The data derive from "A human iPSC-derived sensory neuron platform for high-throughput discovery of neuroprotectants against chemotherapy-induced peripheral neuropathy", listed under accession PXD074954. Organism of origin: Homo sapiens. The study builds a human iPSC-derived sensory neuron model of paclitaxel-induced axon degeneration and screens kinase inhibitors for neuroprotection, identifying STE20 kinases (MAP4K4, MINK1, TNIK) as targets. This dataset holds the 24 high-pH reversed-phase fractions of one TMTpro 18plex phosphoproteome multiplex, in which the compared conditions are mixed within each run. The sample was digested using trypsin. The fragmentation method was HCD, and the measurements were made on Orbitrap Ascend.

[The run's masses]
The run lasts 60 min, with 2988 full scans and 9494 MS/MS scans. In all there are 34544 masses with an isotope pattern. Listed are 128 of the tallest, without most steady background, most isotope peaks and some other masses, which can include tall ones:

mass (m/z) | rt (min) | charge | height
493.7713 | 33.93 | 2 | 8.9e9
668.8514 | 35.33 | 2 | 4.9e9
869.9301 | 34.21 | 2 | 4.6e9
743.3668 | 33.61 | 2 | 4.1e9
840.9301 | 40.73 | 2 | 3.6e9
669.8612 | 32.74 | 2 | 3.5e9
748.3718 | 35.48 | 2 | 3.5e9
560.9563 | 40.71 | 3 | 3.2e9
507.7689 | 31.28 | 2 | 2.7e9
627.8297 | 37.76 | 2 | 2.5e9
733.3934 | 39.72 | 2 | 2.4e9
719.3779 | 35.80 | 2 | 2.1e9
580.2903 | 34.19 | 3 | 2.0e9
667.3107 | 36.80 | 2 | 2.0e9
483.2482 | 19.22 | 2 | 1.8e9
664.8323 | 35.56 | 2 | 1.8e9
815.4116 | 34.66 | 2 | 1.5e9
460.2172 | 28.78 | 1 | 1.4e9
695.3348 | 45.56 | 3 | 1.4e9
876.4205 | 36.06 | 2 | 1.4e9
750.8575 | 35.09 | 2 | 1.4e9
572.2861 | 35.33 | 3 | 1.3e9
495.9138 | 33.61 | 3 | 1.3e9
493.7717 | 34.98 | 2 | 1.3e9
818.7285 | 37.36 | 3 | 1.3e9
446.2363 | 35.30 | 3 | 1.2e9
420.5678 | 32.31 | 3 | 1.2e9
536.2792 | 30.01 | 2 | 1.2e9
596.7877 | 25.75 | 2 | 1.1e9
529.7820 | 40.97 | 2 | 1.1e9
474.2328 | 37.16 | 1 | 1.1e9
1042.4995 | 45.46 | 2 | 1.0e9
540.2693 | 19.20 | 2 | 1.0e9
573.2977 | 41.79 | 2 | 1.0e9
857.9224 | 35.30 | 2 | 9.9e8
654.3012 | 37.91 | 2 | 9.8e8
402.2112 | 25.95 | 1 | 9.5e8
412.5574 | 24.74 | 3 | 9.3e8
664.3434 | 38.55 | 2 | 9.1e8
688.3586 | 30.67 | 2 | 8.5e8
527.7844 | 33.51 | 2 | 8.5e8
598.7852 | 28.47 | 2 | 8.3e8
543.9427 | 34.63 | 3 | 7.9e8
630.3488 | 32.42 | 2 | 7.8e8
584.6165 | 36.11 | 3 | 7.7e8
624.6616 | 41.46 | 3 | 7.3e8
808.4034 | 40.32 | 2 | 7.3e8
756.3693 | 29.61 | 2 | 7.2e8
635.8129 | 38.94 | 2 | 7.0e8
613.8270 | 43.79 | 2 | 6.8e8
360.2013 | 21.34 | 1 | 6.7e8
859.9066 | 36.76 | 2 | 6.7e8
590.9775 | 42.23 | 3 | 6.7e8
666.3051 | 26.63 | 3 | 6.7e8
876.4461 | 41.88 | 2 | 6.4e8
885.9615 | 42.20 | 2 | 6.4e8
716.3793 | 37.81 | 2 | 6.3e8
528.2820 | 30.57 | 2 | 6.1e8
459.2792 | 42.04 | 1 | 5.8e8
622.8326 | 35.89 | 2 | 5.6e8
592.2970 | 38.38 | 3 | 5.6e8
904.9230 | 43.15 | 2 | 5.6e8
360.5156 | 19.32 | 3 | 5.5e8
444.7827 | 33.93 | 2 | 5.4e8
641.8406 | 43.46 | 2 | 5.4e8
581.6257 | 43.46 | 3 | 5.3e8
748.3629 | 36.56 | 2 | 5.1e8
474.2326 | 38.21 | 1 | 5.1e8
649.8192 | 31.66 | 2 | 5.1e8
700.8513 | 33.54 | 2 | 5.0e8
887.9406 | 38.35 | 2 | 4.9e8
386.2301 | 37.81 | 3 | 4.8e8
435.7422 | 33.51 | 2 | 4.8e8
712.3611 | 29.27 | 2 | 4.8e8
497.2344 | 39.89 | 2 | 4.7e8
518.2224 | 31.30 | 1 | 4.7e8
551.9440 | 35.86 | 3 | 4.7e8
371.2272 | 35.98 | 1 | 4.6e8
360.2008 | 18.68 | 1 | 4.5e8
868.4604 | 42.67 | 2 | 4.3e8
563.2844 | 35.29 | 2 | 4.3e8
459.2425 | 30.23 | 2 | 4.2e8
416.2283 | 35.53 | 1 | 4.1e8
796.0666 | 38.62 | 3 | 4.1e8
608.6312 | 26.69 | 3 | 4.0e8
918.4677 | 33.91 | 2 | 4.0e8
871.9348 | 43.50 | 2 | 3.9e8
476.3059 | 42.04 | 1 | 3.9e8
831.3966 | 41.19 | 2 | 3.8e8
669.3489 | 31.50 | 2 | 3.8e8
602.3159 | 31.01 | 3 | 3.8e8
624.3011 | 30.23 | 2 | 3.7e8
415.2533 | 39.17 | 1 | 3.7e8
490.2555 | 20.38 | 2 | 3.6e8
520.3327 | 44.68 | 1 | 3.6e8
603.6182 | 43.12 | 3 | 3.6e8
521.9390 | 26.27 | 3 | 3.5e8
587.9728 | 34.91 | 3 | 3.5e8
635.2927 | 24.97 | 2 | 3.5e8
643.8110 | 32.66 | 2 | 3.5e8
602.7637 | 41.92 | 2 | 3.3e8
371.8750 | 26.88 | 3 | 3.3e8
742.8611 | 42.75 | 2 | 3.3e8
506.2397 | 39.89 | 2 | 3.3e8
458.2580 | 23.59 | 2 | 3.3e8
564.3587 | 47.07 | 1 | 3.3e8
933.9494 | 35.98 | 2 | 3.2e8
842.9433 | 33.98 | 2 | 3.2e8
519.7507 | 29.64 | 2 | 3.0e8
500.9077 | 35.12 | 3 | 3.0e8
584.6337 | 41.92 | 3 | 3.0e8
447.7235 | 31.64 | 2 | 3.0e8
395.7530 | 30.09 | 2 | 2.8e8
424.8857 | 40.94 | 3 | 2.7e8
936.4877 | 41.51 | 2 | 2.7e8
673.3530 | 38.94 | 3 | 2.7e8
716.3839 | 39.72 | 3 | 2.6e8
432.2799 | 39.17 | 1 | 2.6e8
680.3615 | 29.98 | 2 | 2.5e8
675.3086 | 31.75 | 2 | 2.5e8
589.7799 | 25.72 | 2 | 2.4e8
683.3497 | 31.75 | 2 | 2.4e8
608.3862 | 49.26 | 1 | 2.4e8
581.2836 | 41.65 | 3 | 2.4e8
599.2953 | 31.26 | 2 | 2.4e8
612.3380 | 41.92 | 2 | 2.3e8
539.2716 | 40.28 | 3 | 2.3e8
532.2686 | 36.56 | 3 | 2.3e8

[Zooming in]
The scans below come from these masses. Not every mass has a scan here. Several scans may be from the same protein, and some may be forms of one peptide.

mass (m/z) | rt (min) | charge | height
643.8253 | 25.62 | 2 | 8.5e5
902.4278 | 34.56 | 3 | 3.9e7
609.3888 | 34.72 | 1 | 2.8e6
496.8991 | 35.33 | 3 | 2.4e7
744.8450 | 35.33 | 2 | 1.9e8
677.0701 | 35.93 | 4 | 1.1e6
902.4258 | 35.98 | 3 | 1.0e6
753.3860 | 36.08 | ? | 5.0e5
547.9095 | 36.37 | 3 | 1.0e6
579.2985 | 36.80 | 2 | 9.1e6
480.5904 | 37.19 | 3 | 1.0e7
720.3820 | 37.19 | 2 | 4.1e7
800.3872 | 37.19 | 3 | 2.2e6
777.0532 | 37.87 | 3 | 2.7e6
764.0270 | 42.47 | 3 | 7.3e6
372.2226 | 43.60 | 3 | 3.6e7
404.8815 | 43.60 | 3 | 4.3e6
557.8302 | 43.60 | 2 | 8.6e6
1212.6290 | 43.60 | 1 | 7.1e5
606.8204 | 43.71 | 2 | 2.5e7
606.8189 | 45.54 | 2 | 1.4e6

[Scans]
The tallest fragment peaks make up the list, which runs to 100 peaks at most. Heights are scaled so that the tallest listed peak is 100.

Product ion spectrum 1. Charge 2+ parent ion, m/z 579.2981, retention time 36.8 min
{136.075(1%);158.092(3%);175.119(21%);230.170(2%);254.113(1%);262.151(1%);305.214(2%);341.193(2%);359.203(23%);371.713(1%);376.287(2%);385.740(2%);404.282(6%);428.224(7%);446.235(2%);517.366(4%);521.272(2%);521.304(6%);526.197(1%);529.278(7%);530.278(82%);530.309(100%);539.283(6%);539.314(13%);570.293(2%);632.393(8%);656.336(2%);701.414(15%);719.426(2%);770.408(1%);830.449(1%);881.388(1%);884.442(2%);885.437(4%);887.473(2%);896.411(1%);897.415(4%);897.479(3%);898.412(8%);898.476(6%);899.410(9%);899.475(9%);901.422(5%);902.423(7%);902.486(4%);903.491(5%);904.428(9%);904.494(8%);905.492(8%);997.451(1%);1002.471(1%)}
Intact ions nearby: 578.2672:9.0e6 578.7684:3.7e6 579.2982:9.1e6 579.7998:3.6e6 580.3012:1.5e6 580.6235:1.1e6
Proposed peptide: (+304.21)-VLDS(+79.97)PSR (99%)
Source protein: Dystrobrevin beta (DTNB, O60941)
Peak labels: y1 +R = 175.12 | y2 +S = 262.15 | y3 +P = 359.20 | y4 +S(+79.97) = 526.20 | b1 +(+304.21)-V = 404.28 | b2 +L = 517.37 | b3 +D = 632.39 | y1-NH3 = 158.09 | y3-H2O = 341.19 | y4-H3PO4 = 428.22 | y6-H3PO4 = 656.34 | b4-H3PO4 = 701.41 | a1 = 376.29 | p-H3PO4 2+ = 530.31 | p-H2O 2+ = 570.29 | intact tag = 305.21

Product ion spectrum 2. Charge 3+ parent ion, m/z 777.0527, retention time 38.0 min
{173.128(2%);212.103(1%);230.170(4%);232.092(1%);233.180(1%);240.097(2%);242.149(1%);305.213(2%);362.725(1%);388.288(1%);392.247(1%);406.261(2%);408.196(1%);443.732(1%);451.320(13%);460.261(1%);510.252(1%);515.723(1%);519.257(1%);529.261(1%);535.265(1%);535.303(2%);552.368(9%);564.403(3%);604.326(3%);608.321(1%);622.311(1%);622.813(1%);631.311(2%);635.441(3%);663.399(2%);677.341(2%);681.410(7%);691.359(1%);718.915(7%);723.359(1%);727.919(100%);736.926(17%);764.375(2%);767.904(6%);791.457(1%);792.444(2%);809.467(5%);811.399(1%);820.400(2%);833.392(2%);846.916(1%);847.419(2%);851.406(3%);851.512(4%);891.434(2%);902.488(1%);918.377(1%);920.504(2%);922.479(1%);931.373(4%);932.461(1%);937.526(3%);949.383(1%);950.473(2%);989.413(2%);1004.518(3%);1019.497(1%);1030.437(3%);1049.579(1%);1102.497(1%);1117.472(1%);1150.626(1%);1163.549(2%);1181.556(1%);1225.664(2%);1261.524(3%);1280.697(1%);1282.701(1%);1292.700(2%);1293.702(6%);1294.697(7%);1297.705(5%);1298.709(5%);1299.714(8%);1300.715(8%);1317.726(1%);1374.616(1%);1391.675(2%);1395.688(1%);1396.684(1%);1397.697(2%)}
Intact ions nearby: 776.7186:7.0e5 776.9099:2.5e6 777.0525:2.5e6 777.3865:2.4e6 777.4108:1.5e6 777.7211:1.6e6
Proposed peptide: (+304.21)-STDS(+79.97)SSVSGSLQQETK(+304.21) (75%); else (+304.21)-STDSS(+79.97)SVSGSLQQETK(+304.21) (20%)
Source protein: Caspase activity and apoptosis inhibitor 1 (CAAP1, Q9H8G2)
Peak labels for the leading candidate: y1 +K(+304.21) = 451.32 | y2 +T = 552.37 | y3 +E = 681.41 | y4 +Q = 809.47 | y5 +Q = 937.53 | b1 +(+304.21)-S = 392.25 | b3 +TD = 608.32 | b6 +S(+79.97)SS = 949.38 | y3-H2O = 663.40 | y4-H2O = 791.46 | y4-NH3 = 792.44 | y5-NH3 = 920.50 | y5-H2O 2+ = 460.26 | b4-H3PO4 = 677.34 | b5-H3PO4 = 764.38 | b6-H3PO4 = 851.41 | b6-H2O = 931.37 | b7-H3PO4 = 950.47 | b7-H2O = 1030.44 | b8-H2O = 1117.47 | b10-H3PO4 = 1181.56 | b10-H2O = 1261.52 | b11-H2O = 1374.62 | internal SGS = 232.09 | intact tag = 305.21

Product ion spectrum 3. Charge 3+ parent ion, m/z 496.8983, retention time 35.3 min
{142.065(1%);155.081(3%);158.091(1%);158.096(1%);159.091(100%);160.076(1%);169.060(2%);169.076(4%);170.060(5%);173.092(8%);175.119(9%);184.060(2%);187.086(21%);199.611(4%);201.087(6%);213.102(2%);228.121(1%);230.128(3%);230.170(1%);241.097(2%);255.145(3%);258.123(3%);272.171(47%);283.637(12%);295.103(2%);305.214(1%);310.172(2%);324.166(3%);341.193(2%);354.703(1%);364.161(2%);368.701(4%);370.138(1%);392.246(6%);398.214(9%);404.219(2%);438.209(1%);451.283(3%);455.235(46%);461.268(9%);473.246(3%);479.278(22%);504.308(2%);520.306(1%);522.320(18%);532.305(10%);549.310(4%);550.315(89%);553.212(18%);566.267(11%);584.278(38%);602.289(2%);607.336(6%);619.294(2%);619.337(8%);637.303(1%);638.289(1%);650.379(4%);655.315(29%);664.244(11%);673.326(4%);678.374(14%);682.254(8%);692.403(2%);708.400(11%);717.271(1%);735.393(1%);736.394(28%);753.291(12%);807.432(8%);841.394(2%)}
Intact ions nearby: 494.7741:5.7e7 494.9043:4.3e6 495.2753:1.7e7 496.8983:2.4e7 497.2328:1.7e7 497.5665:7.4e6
Proposed peptide: (+304.21)-SSAWAEGGS(+79.97)PR (99%)
Source protein: Junction-mediating and -regulatory protein (JMY, Q8N9B5)
Peak labels: y1 +R = 175.12 | y2 +P = 272.17 | y5 +GGS(+79.97) = 553.21 | y6 +E = 682.25 | y7 +A = 753.29 | b1 +(+304.21)-S = 392.25 | b2 +S = 479.28 | b3 +A = 550.32 | b4 +W = 736.39 | b5 +A = 807.43 | y1-NH3 = 158.09 | y2-NH3 = 255.15 | y3-H3PO4 = 341.19 | y4-H3PO4 = 398.21 | y4-H3PO4 2+ = 199.61 | y5-H3PO4 = 455.24 | y5-H3PO4 2+ = 228.12 | y6-H3PO4 = 584.28 | y6-H2O = 664.24 | y7-H3PO4 = 655.32 | y8-H3PO4 = 841.39 | b2-H2O = 461.27 | b3-H2O = 532.31 | a2 = 451.28 | a3 = 522.32 | a4 = 708.40 | internal AE-CO = 173.09 | internal AE = 201.09 | internal AW-CO = 230.13 | internal AW = 258.12 | imm. W = 159.09 | intact tag = 305.21

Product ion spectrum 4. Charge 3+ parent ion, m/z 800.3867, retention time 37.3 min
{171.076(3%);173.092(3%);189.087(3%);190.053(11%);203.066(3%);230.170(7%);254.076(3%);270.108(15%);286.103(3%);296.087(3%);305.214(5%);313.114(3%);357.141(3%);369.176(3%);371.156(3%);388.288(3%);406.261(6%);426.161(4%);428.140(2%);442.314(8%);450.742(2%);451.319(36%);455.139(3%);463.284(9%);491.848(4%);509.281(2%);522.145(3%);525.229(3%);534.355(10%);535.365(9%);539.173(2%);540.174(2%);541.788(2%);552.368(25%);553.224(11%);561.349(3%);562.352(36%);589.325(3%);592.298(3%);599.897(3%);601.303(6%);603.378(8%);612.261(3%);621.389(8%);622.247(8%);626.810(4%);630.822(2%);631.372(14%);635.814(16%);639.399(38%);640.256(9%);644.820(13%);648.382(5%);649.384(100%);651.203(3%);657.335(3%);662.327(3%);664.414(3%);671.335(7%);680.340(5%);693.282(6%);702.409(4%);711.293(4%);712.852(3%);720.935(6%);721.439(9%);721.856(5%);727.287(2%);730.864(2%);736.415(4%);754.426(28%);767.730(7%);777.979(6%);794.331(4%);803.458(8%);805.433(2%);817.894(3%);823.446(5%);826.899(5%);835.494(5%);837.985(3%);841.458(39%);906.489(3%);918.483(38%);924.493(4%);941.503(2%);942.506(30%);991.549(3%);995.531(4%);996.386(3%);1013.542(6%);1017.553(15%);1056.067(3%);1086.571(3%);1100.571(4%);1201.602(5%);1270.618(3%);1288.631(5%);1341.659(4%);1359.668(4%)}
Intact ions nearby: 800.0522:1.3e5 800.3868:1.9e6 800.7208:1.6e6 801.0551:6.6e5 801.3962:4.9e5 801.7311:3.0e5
Proposed peptide: (+304.21)-TGVSPGDVS(+79.97)DSATSDSTK(+304.21) (95%)
Source protein: Rho GTPase-activating protein 21 (ARHGAP21, Q5T5U3)
Peak labels: y1 +K(+304.21) = 451.32 | y2 +T = 552.37 | y3 +S = 639.40 | y4 +D = 754.43 | y5 +S = 841.46 | y6 +T = 942.51 | y7 +A = 1013.54 | y8 +S = 1100.57 | b1 +(+304.21)-T = 406.26 | b2 +G = 463.28 | b3 +V = 562.35 | b4 +S = 649.38 | b6 +PG = 803.46 | b7 +D = 918.48 | b8 +V = 1017.55 | y3-H2O = 621.39 | y4-H2O = 736.42 | y5-H2O = 823.45 | y6-H2O = 924.49 | y7-H2O = 995.53 | y8-H2O 2+ = 541.79 | y14-H3PO4 2+ = 826.90 | b4-H2O = 631.37 | b9-H3PO4 = 1086.57 | b10-H3PO4 = 1201.60 | b11-H3PO4 = 1288.63 | b12-H3PO4 = 1359.67 | a3 = 534.36 | p-H3PO4 3+ = 767.73 | internal TS-H2O = 171.08 | internal AT = 173.09 | internal TS = 189.09 | internal DS = 203.07 | internal PGD = 270.11 | internal SPGD = 357.14 | internal PGDV = 369.18 | internal PGDVS(+79.97)D = 651.20 | intact tag = 305.21

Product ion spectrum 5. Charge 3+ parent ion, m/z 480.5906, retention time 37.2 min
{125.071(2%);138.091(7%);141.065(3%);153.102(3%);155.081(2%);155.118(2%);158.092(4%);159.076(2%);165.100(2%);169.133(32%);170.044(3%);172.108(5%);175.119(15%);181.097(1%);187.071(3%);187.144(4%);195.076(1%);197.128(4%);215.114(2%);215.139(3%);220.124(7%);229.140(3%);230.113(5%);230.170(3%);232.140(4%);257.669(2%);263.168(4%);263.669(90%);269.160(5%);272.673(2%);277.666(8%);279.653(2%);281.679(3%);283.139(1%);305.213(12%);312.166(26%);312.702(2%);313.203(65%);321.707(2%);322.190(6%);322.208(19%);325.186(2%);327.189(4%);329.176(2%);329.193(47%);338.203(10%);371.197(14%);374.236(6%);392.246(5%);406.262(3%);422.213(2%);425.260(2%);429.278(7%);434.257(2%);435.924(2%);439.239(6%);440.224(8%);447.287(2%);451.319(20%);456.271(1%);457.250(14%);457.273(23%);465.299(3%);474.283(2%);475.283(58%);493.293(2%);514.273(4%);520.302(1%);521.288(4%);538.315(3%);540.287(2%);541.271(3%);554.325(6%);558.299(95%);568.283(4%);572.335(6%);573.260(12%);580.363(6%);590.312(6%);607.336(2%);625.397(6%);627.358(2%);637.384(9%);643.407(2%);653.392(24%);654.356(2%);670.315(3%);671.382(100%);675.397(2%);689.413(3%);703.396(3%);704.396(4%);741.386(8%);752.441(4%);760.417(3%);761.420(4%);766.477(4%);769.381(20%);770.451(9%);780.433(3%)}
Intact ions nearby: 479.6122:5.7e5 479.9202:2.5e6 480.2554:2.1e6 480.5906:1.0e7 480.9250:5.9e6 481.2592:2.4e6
Proposed peptide: (+304.21)-ST(+79.97)PVLTQPGR (95%)
Source protein: Rho GTPase-activating protein 21 (ARHGAP21, Q5T5U3)
Peak labels: y1 +R = 175.12 | y2 +G = 232.14 | y3 +P = 329.19 | y3 2+ = 165.10 | y4 +Q = 457.25 | y5 +T = 558.30 | y5 2+ = 279.65 | y6 +L = 671.38 | y7 +V = 770.45 | y8 2+ +P = 434.26 | b1 +(+304.21)-S = 392.25 | b2 +T(+79.97) = 573.26 | b3 +P = 670.32 | b4 +V = 769.38 | y1-NH3 = 158.09 | y2-NH3 = 215.11 | y3-NH3 = 312.17 | y4-H2O = 439.24 | y4-NH3 = 440.22 | y5-H2O = 540.29 | y5-NH3 = 541.27 | y6-NH3 = 654.36 | y6-H2O 2+ = 327.19 | y7-H2O = 752.44 | b2-H3PO4 = 475.28 | b3-H3PO4 = 572.34 | a4 = 741.39 | internal PG = 155.08 | internal PV-CO = 169.13 | internal LT-CO = 187.14 | internal PV = 197.13 | internal LT = 215.14 | internal TQ = 230.11 | internal QPG = 283.14 | intact tag = 305.21

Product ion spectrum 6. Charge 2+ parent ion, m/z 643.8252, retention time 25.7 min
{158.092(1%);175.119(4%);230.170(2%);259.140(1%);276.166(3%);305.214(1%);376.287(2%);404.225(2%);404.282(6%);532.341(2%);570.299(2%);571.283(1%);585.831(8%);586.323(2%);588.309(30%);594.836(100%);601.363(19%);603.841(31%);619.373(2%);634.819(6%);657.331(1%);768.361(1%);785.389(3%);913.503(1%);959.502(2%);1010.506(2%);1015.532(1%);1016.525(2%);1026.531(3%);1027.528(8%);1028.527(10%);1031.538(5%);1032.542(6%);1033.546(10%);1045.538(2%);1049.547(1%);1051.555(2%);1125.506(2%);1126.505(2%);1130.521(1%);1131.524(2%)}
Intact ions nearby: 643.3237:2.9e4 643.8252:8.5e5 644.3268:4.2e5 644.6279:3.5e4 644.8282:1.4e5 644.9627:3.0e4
Proposed peptide: (+304.21)-VQS(+79.97)PSQTR (99%)
Source protein: Nucleosome-remodeling factor subunit BPTF (BPTF, Q12830)
Peak labels: y1 +R = 175.12 | y2 +T = 276.17 | y3 +Q = 404.23 | y5 +PS = 588.31 | b1 +(+304.21)-V = 404.28 | b2 +Q = 532.34 | y1-NH3 = 158.09 | y2-NH3 = 259.14 | y5-H2O = 570.30 | y5-NH3 = 571.28 | y6-H3PO4 = 657.33 | y7-H3PO4 = 785.39 | b3-H3PO4 = 601.36 | b6-H3PO4 = 913.50 | a1 = 376.29 | p-H3PO4 2+ = 594.84 | p-H2O 2+ = 634.82 | intact tag = 305.21

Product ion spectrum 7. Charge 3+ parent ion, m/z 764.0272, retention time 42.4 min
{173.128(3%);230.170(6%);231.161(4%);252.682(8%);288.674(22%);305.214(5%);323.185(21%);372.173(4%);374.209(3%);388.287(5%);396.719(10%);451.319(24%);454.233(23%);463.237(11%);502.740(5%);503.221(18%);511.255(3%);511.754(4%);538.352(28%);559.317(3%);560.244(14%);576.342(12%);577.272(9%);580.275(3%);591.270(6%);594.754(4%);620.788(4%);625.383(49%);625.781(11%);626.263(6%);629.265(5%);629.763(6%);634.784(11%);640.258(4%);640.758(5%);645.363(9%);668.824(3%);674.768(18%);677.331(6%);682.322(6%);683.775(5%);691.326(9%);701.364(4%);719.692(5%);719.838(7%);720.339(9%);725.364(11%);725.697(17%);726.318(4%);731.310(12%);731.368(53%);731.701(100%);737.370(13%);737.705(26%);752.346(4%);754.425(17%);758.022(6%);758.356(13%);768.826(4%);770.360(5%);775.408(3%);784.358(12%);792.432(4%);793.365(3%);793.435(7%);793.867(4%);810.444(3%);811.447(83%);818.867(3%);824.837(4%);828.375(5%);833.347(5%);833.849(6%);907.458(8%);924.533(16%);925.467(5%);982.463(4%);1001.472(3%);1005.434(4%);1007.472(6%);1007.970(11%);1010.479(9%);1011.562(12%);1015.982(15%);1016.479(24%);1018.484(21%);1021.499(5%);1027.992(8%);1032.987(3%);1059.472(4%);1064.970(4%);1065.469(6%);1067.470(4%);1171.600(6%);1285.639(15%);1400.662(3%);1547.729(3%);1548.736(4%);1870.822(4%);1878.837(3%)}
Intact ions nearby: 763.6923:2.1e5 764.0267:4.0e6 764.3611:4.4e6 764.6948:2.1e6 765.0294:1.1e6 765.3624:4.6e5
Proposed peptide: (+304.21)-RDS(+79.97)FDNC(+57.02)SLGESSK(+304.21) (99%)
Source protein: Telomere-associated protein RIF1 (RIF1, Q5UIP0)
Peak labels: y1 +K(+304.21) = 451.32 | y2 +S = 538.35 | y3 +S = 625.38 | y4 +E = 754.43 | y5 +G = 811.45 | y6 +L = 924.53 | y7 +S = 1011.56 | y8 +C(+57.02) = 1171.60 | y9 +N = 1285.64 | y10 +D = 1400.66 | y11 +F = 1547.73 | b1 2+ +(+304.21)-R = 231.16 | b2 +D = 576.34 | b2 2+ = 288.67 | b3 2+ +S(+79.97) = 372.17 | b5 +FD = 1005.43 | b5 2+ = 503.22 | b6 2+ +N = 560.24 | b7 2+ +C(+57.02) = 640.26 | b8 2+ +S = 683.78 | b10 2+ +LG = 768.83 | b11 2+ +E = 833.35 | y5-H2O = 793.44 | b2-NH3 = 559.32 | b3-H3PO4 = 645.36 | b3-NH3 = 726.32 | b3-H3PO4 2+ = 323.19 | b4-H3PO4 = 792.43 | b4-H3PO4 2+ = 396.72 | b5-H3PO4 = 907.46 | b5-H3PO4 2+ = 454.23 | b6-H3PO4 = 1021.50 | b6-H3PO4 2+ = 511.26 | b7-H3PO4 2+ = 591.27 | b8-H3PO4 2+ = 634.78 | b8-H2O 2+ = 674.77 | b9-H3PO4 2+ = 691.33 | b9-H2O 2+ = 731.31 | b10-H3PO4 2+ = 719.84 | b11-H3PO4 2+ = 784.36 | b11-NH3 2+ = 824.84 | p-H3PO4 3+ = 731.37 | p-H2O 3+ = 758.02 | p-NH3 3+ = 758.36 | intact tag = 305.21 | b6-H3PO4 2+ isotope = 511.75 | b7 2+ isotope = 640.76 | b10-H3PO4 2+ isotope = 720.34 | p-H3PO4 3+ isotope = 731.70 | b11 2+ isotope = 833.85 | y11 isotope = 1548.74

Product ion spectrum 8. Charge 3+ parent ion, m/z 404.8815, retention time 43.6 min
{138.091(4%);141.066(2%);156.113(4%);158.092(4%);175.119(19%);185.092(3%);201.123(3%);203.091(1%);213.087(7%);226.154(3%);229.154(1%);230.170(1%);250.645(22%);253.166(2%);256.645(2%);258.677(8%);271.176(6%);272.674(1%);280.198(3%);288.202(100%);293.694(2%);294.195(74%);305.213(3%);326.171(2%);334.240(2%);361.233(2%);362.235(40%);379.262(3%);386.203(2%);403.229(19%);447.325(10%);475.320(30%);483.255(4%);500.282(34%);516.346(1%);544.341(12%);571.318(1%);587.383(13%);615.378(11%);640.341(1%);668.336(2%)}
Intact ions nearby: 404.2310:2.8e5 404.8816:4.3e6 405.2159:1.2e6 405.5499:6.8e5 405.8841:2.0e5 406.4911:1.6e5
Proposed peptide: (+304.21)-GLS(+79.97)APDLR (99%)
Source protein: Junctional cadherin 5-associated protein (JCAD, Q9P266)
Peak labels: y1 +R = 175.12 | y2 +L = 288.20 | y3 +D = 403.23 | y4 +P = 500.28 | y4 2+ = 250.65 | y5 +A = 571.32 | b1 +(+304.21)-G = 362.24 | b2 +L = 475.32 | y1-NH3 = 158.09 | y2-NH3 = 271.18 | y3-NH3 = 386.20 | y4-NH3 = 483.26 | y6-H3PO4 = 640.34 | b3-H3PO4 = 544.34 | b4-H3PO4 = 615.38 | a1 = 334.24 | a2 = 447.33 | internal PD-CO = 185.09 | internal PD = 213.09 | internal PDL = 326.17 | intact tag = 305.21

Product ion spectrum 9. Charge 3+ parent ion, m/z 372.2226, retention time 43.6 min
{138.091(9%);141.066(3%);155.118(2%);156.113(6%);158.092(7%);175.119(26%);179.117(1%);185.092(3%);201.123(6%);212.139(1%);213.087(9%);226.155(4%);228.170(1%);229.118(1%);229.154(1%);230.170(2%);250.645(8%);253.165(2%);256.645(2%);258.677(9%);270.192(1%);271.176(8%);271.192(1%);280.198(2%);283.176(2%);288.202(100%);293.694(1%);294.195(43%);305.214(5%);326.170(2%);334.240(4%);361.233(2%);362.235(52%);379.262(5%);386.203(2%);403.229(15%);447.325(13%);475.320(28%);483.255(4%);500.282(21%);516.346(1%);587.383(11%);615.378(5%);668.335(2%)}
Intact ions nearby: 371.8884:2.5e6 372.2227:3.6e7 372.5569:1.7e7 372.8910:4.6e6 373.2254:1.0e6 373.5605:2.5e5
Against scan 8, this peptide measures about 97.98 Da lighter. The peaks in common include that scan's b1, b2, y1, y2, y3, y4 and y4 2+.
Proposed peptide: (+304.21)-GLS(-18.01)APDLR (90%)
Source protein: Junctional cadherin 5-associated protein (JCAD, Q9P266)
Peak labels: y1 +R = 175.12 | y2 +L = 288.20 | y3 +D = 403.23 | y4 +P = 500.28 | y4 2+ = 250.65 | b1 +(+304.21)-G = 362.24 | b2 +L = 475.32 | b4 +S(-18.01)A = 615.38 | y1-NH3 = 158.09 | y2-H2O = 270.19 | y2-NH3 = 271.18 | y3-NH3 = 386.20 | y4-NH3 = 483.26 | a1 = 334.24 | a2 = 447.33 | a3 = 516.35 | a4 = 587.38 | internal S(-18.01)A = 141.07 | internal PD-CO = 185.09 | internal DL-CO = 201.12 | internal PD = 213.09 | internal DL = 229.12 | internal PDL = 326.17 | intact tag = 305.21

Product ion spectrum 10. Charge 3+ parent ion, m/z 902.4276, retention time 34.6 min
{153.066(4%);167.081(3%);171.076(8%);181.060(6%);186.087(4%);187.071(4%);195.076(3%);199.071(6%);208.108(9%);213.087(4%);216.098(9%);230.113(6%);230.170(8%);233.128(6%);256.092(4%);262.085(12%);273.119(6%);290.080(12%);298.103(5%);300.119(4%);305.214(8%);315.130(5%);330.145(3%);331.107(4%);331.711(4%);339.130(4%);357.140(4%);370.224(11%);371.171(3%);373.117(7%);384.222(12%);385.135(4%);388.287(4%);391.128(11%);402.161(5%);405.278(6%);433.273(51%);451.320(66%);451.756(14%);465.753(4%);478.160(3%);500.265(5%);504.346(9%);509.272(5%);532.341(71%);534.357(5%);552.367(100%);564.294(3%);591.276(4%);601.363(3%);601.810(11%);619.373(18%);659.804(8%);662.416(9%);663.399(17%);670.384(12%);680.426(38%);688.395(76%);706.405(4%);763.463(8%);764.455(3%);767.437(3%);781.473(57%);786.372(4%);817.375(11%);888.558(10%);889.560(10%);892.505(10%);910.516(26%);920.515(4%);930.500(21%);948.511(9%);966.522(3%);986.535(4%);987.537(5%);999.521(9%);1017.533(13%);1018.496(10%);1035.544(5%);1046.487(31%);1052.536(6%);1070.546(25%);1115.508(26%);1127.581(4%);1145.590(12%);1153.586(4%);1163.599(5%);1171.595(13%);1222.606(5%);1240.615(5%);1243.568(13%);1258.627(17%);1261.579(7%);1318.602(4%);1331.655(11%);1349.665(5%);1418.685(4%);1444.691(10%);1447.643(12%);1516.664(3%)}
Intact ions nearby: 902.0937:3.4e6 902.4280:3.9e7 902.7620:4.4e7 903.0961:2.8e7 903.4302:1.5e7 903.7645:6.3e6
Proposed peptide: (+304.21)-QVSS(+79.97)PYSQGESTC(+57.02)ETQTK(+304.21) (99%)
Source protein: Junctional cadherin 5-associated protein (JCAD, Q9P266)
Peak labels: y1 +K(+304.21) = 451.32 | y2 +T = 552.37 | y3 +Q = 680.43 | y4 +T = 781.47 | y5 +E = 910.52 | y6 +C(+57.02) = 1070.55 | y7 +T = 1171.60 | y8 +S = 1258.63 | y10 +GE = 1444.69 | b1 +(+304.21)-Q = 433.27 | b2 +V = 532.34 | b3 +S = 619.37 | b4 +S(+79.97) = 786.37 | b6 +PY = 1046.49 | b8 +SQ = 1261.58 | b9 +G = 1318.60 | b10 +E = 1447.64 | y2-H2O = 534.36 | y3-H2O = 662.42 | y3-NH3 = 663.40 | y3-H2O 2+ = 331.71 | y4-H2O = 763.46 | y5-H2O = 892.51 | y6-H2O = 1052.54 | y7-H2O = 1153.59 | y8-H2O = 1240.62 | b3-H2O = 601.36 | b4-H3PO4 = 688.40 | b6-H3PO4 = 948.51 | b7-H3PO4 = 1035.54 | b7-H2O = 1115.51 | b8-H3PO4 = 1163.60 | b8-H2O = 1243.57 | b10-H3PO4 = 1349.67 | b11-H2O = 1516.66 | a1 = 405.28 | a2 = 504.35 | a6 = 1018.50 | internal QG = 186.09 | internal GE = 187.07 | internal SQ = 216.10 | internal TQ = 230.11 | internal TC(+57.02) = 262.09 | internal SQG = 273.12 | internal C(+57.02)E = 290.08 | internal QGE = 315.13 | internal TC(+57.02)E-H2O = 373.12 | internal TC(+57.02)E = 391.13 | internal SQGE = 402.16 | internal ESTC(+57.02) = 478.16 | intact tag = 305.21

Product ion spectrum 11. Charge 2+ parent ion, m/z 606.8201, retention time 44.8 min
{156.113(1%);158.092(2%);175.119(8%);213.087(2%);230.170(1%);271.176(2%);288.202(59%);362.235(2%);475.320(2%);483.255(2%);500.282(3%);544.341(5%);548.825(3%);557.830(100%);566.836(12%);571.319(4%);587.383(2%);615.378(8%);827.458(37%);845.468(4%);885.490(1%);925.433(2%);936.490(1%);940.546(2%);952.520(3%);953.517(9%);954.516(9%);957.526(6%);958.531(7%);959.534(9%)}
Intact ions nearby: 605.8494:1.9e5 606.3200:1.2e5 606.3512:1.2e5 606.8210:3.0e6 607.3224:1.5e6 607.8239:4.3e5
The same neutral mass as scan 8, at another charge. Shared peaks include that scan's b1, b2, y1, y2, y4 and y5.
Proposed peptide: (+304.21)-GLS(+79.97)APDLR (99%)
Source protein: Junctional cadherin 5-associated protein (JCAD, Q9P266)
Peak labels: y1 +R = 175.12 | y2 +L = 288.20 | y4 +PD = 500.28 | y5 +A = 571.32 | b1 +(+304.21)-G = 362.24 | b2 +L = 475.32 | b6 = 925.43 | y1-NH3 = 158.09 | y2-NH3 = 271.18 | y4-NH3 = 483.26 | b3-H3PO4 = 544.34 | b4-H3PO4 = 615.38 | b6-H3PO4 = 827.46 | b7-H3PO4 = 940.55 | p-H3PO4 2+ = 557.83 | internal PD = 213.09

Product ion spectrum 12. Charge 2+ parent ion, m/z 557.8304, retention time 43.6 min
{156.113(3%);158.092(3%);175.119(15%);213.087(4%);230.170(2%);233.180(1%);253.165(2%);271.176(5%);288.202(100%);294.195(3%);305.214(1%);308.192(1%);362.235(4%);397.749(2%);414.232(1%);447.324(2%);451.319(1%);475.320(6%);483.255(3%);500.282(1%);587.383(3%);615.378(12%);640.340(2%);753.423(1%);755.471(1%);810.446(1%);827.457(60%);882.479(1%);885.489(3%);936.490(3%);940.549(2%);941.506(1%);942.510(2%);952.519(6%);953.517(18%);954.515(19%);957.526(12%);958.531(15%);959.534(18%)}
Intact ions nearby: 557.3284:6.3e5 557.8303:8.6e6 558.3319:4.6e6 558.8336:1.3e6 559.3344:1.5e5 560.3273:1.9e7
Same neutral mass as scan 9, in a different charge state and at about the same time. Recurring here: scan 9's b1, b2, b4, y1, y2 and y4.
Proposed peptide: (+304.21)-GLS(-18.01)APDLR (90%)
Source protein: Junctional cadherin 5-associated protein (JCAD, Q9P266)
Peak labels: y1 +R = 175.12 | y2 +L = 288.20 | y4 +PD = 500.28 | y6 +S(-18.01)A = 640.34 | y7 +L = 753.42 | b1 +(+304.21)-G = 362.24 | b2 +L = 475.32 | b4 +S(-18.01)A = 615.38 | b6 +PD = 827.46 | b7 +L = 940.55 | y1-NH3 = 158.09 | y2-NH3 = 271.18 | y4-NH3 = 483.26 | a2 = 447.32 | a4 = 587.38 | internal PD = 213.09 | intact tag = 305.21

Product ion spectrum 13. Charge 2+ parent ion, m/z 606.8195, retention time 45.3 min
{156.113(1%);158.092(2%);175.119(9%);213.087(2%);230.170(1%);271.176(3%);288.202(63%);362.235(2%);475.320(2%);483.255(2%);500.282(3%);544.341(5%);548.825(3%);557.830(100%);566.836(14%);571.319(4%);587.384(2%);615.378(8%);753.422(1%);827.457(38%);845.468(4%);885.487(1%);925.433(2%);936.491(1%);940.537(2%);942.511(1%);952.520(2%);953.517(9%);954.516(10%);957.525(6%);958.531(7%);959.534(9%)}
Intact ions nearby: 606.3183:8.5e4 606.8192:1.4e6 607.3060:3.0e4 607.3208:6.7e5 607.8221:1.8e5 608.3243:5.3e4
Same precursor as scan 11. Shared peaks include that scan's b1, b2, b6, y1, y2, y4 and y5.
Proposed peptide: (+304.21)-GLS(+79.97)APDLR (99%)
Source protein: Junctional cadherin 5-associated protein (JCAD, Q9P266)
Peak labels: y1 +R = 175.12 | y2 +L = 288.20 | y4 +PD = 500.28 | y5 +A = 571.32 | b1 +(+304.21)-G = 362.24 | b2 +L = 475.32 | b6 = 925.43 | y1-NH3 = 158.09 | y2-NH3 = 271.18 | y4-NH3 = 483.26 | y7-H3PO4 = 753.42 | b3-H3PO4 = 544.34 | b4-H3PO4 = 615.38 | b6-H3PO4 = 827.46 | b7-H3PO4 = 940.54 | p-H3PO4 2+ = 557.83 | internal PD = 213.09

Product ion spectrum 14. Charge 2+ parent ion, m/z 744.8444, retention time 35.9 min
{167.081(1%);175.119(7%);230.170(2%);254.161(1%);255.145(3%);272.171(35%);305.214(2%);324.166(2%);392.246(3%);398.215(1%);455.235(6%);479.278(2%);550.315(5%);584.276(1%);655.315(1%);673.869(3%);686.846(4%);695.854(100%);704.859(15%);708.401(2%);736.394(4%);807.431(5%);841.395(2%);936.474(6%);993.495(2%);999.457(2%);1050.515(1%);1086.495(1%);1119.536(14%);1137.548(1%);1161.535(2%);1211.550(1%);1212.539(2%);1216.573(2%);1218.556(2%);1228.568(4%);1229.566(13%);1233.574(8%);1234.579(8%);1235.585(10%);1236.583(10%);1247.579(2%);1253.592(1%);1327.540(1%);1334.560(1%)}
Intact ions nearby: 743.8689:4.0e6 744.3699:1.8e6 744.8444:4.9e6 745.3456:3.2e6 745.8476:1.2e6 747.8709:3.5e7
Same neutral mass as scan 3, in a different charge state. Shared peaks include that scan's b1, b2, b3, b4, b5, y1 and y2.
Proposed peptide: (+304.21)-SSAWAEGGS(+79.97)PR (99%)
Source protein: Junction-mediating and -regulatory protein (JMY, Q8N9B5)
Peak labels: y1 +R = 175.12 | y2 +P = 272.17 | b1 +(+304.21)-S = 392.25 | b2 +S = 479.28 | b3 +A = 550.32 | b4 +W = 736.39 | b5 +A = 807.43 | b6 +E = 936.47 | b7 +G = 993.50 | b8 +G = 1050.52 | y2-H2O = 254.16 | y2-NH3 = 255.15 | y4-H3PO4 = 398.22 | y5-H3PO4 = 455.24 | y6-H3PO4 = 584.28 | y7-H3PO4 = 655.32 | y8-H3PO4 = 841.40 | y10-H3PO4 = 999.46 | b9-H3PO4 = 1119.54 | a4 = 708.40 | p-H3PO4 2+ = 695.85 | intact tag = 305.21

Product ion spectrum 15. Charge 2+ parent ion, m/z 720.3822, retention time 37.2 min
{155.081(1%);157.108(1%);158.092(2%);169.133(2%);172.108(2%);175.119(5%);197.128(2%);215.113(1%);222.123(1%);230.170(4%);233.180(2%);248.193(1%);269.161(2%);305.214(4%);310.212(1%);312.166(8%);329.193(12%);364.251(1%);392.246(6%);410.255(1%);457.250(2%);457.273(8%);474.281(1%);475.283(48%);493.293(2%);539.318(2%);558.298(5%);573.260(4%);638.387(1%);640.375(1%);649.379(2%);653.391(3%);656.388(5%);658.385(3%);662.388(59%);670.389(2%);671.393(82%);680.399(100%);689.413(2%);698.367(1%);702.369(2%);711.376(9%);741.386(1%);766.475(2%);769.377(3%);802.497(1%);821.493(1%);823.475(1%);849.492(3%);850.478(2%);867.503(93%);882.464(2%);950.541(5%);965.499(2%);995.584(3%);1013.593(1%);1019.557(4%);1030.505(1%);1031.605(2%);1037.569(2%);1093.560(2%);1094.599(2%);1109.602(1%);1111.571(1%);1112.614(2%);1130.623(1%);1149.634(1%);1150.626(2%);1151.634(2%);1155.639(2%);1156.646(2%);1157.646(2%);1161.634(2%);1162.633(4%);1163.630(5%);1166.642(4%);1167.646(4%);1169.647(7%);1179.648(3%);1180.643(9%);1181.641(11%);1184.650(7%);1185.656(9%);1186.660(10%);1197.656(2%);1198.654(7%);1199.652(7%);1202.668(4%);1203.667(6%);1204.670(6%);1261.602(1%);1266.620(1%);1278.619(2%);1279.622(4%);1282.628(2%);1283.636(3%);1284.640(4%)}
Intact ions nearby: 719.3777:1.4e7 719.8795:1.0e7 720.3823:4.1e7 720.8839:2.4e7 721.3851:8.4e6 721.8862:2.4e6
Same neutral mass as scan 5, in a different charge state and at about the same time. Recurring here: scan 5's b1, b2, b4, y1, y3, y4 and y5.
Proposed peptide: (+304.21)-ST(+79.97)PVLTQPGR (99%)
Source protein: Rho GTPase-activating protein 21 (ARHGAP21, Q5T5U3)
Peak labels: y1 +R = 175.12 | y3 +PG = 329.19 | y4 +Q = 457.25 | y5 +T = 558.30 | y8 +PVL = 867.50 | b1 +(+304.21)-S = 392.25 | b2 +T(+79.97) = 573.26 | b4 +PV = 769.38 | b5 +L = 882.46 | b7 +TQ = 1111.57 | y1-H2O = 157.11 | y1-NH3 = 158.09 | y2-NH3 = 215.11 | y3-NH3 = 312.17 | y8-H2O = 849.49 | y8-NH3 = 850.48 | y9-H3PO4 = 950.54 | y9-H2O = 1030.51 | b2-H3PO4 = 475.28 | b6-H2O = 965.50 | b7-H3PO4 = 1013.59 | b7-H2O = 1093.56 | a1 = 364.25 | a4 = 741.39 | p-H2O 2+ = 711.38 | internal PG = 155.08 | internal PV-CO = 169.13 | internal PV = 197.13 | internal PVL = 310.21 | internal PVLTQ = 539.32 | intact tag = 305.21

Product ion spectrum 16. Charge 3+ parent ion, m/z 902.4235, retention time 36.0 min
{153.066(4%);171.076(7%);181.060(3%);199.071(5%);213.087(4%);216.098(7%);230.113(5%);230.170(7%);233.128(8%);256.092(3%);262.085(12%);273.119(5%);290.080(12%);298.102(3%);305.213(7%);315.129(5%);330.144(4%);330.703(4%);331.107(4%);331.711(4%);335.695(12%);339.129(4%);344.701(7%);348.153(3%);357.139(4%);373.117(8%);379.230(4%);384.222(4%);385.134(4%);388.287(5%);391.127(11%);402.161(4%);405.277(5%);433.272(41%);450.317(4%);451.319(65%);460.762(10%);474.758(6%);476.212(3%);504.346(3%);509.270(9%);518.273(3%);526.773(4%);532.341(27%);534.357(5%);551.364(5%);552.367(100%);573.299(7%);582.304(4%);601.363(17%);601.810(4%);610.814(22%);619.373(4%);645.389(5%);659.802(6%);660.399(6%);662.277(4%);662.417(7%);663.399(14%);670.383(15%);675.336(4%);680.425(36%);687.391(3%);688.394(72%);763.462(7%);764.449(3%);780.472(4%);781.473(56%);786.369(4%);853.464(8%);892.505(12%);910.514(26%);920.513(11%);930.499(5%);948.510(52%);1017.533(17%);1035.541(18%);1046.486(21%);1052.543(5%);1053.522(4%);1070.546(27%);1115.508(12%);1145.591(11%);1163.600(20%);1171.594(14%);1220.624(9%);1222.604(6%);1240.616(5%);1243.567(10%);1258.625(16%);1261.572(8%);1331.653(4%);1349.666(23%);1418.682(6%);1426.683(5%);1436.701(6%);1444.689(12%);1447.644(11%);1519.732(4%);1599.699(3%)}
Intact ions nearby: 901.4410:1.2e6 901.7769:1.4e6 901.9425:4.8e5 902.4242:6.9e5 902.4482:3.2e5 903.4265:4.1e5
The same precursor as scan 10. Shared peaks include scan 10's y2, y3, y4, y5, y6, y7, y8 and y10.
Proposed peptide: (+304.21)-QVSS(+79.97)PYSQGESTC(+57.02)ETQTK(+304.21) (95%)
Source protein: Junctional cadherin 5-associated protein (JCAD, Q9P266)
Peak labels: y1 +K(+304.21) = 451.32 | y2 +T = 552.37 | y3 +Q = 680.43 | y4 +T = 781.47 | y5 +E = 910.51 | y6 +C(+57.02) = 1070.55 | y7 +T = 1171.59 | y8 +S = 1258.63 | y10 +GE = 1444.69 | b1 +(+304.21)-Q = 433.27 | b2 +V = 532.34 | b3 +S = 619.37 | b4 +S(+79.97) = 786.37 | b6 +PY = 1046.49 | b8 +SQ = 1261.57 | b10 +GE = 1447.64 | y2-H2O = 534.36 | y3-H2O = 662.42 | y3-NH3 = 663.40 | y3-H2O 2+ = 331.71 | y4-H2O = 763.46 | y4-NH3 = 764.45 | y5-H2O = 892.51 | y6-H2O = 1052.54 | y6-NH3 = 1053.52 | y6-H2O 2+ = 526.77 | y8-H2O = 1240.62 | y10-H2O = 1426.68 | b3-H2O = 601.36 | b4-H3PO4 = 688.39 | b6-H3PO4 = 948.51 | b7-H3PO4 = 1035.54 | b7-H2O = 1115.51 | b8-H3PO4 = 1163.60 | b8-H2O = 1243.57 | b9-H3PO4 = 1220.62 | b10-H3PO4 = 1349.67 | b11-H3PO4 = 1436.70 | a1 = 405.28 | a2 = 504.35 | internal SQ = 216.10 | internal TQ = 230.11 | internal TC(+57.02) = 262.09 | internal SQG = 273.12 | internal C(+57.02)E = 290.08 | internal QGE = 315.13 | internal PYS-H2O = 330.14 | internal PYS = 348.15 | internal TC(+57.02)E-H2O = 373.12 | internal TC(+57.02)E = 391.13 | internal SQGE = 402.16 | internal PYSQ = 476.21 | internal PYSQGE = 662.28 | intact tag = 305.21

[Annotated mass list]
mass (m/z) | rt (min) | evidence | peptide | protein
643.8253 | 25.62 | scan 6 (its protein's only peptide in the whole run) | (+304.21)-VQS(+79.97)PSQTR | BPTF (rests on one peptide)
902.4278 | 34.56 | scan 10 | (+304.21)-QVSS(+79.97)PYSQGESTC(+57.02)ETQTK(+304.21) | JCAD
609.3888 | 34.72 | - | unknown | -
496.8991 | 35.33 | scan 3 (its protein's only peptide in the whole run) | (+304.21)-SSAWAEGGS(+79.97)PR | JMY (rests on one peptide)
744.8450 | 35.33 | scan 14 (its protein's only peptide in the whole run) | (+304.21)-SSAWAEGGS(+79.97)PR | JMY (rests on one peptide)
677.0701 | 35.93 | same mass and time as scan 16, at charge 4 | (+304.21)-QVSS(+79.97)PYSQGESTC(+57.02)ETQTK(+304.21) | JCAD
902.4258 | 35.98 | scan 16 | (+304.21)-QVSS(+79.97)PYSQGESTC(+57.02)ETQTK(+304.21) | JCAD
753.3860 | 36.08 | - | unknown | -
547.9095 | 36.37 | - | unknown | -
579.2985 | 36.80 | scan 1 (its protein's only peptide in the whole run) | (+304.21)-VLDS(+79.97)PSR | DTNB (rests on one peptide)
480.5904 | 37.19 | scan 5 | (+304.21)-ST(+79.97)PVLTQPGR | ARHGAP21
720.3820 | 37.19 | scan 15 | (+304.21)-ST(+79.97)PVLTQPGR | ARHGAP21
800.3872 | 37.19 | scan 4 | (+304.21)-TGVSPGDVS(+79.97)DSATSDSTK(+304.21) | ARHGAP21
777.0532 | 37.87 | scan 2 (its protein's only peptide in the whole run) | (+304.21)-STDS(+79.97)SSVSGSLQQETK(+304.21) (site uncertain) | CAAP1 (rests on one peptide)
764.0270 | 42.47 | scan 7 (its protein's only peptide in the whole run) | (+304.21)-RDS(+79.97)FDNC(+57.02)SLGESSK(+304.21) | RIF1 (rests on one peptide)
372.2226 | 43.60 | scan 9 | (+304.21)-GLS(-18.01)APDLR | JCAD
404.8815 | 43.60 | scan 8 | (+304.21)-GLS(+79.97)APDLR | JCAD
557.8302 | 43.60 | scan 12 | (+304.21)-GLS(-18.01)APDLR | JCAD
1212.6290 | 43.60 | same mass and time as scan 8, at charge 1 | (+304.21)-GLS(+79.97)APDLR | JCAD
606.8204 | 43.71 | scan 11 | (+304.21)-GLS(+79.97)APDLR | JCAD
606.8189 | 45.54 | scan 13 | (+304.21)-GLS(+79.97)APDLR | JCAD

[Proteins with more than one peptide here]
- Scans 4, 5 and 15: 2 peptides of Rho GTPase-activating protein 21 (ARHGAP21, Q5T5U3). These scans cover residues 233-242 and 1375-1392 of its 1958 residues.
- Scans 8, 9, 10, 11, 12, 13 and 16: 2 peptides of Junctional cadherin 5-associated protein (JCAD, Q9P266). These scans cover residues 540-557 and 1042-1049 of its 1359 residues.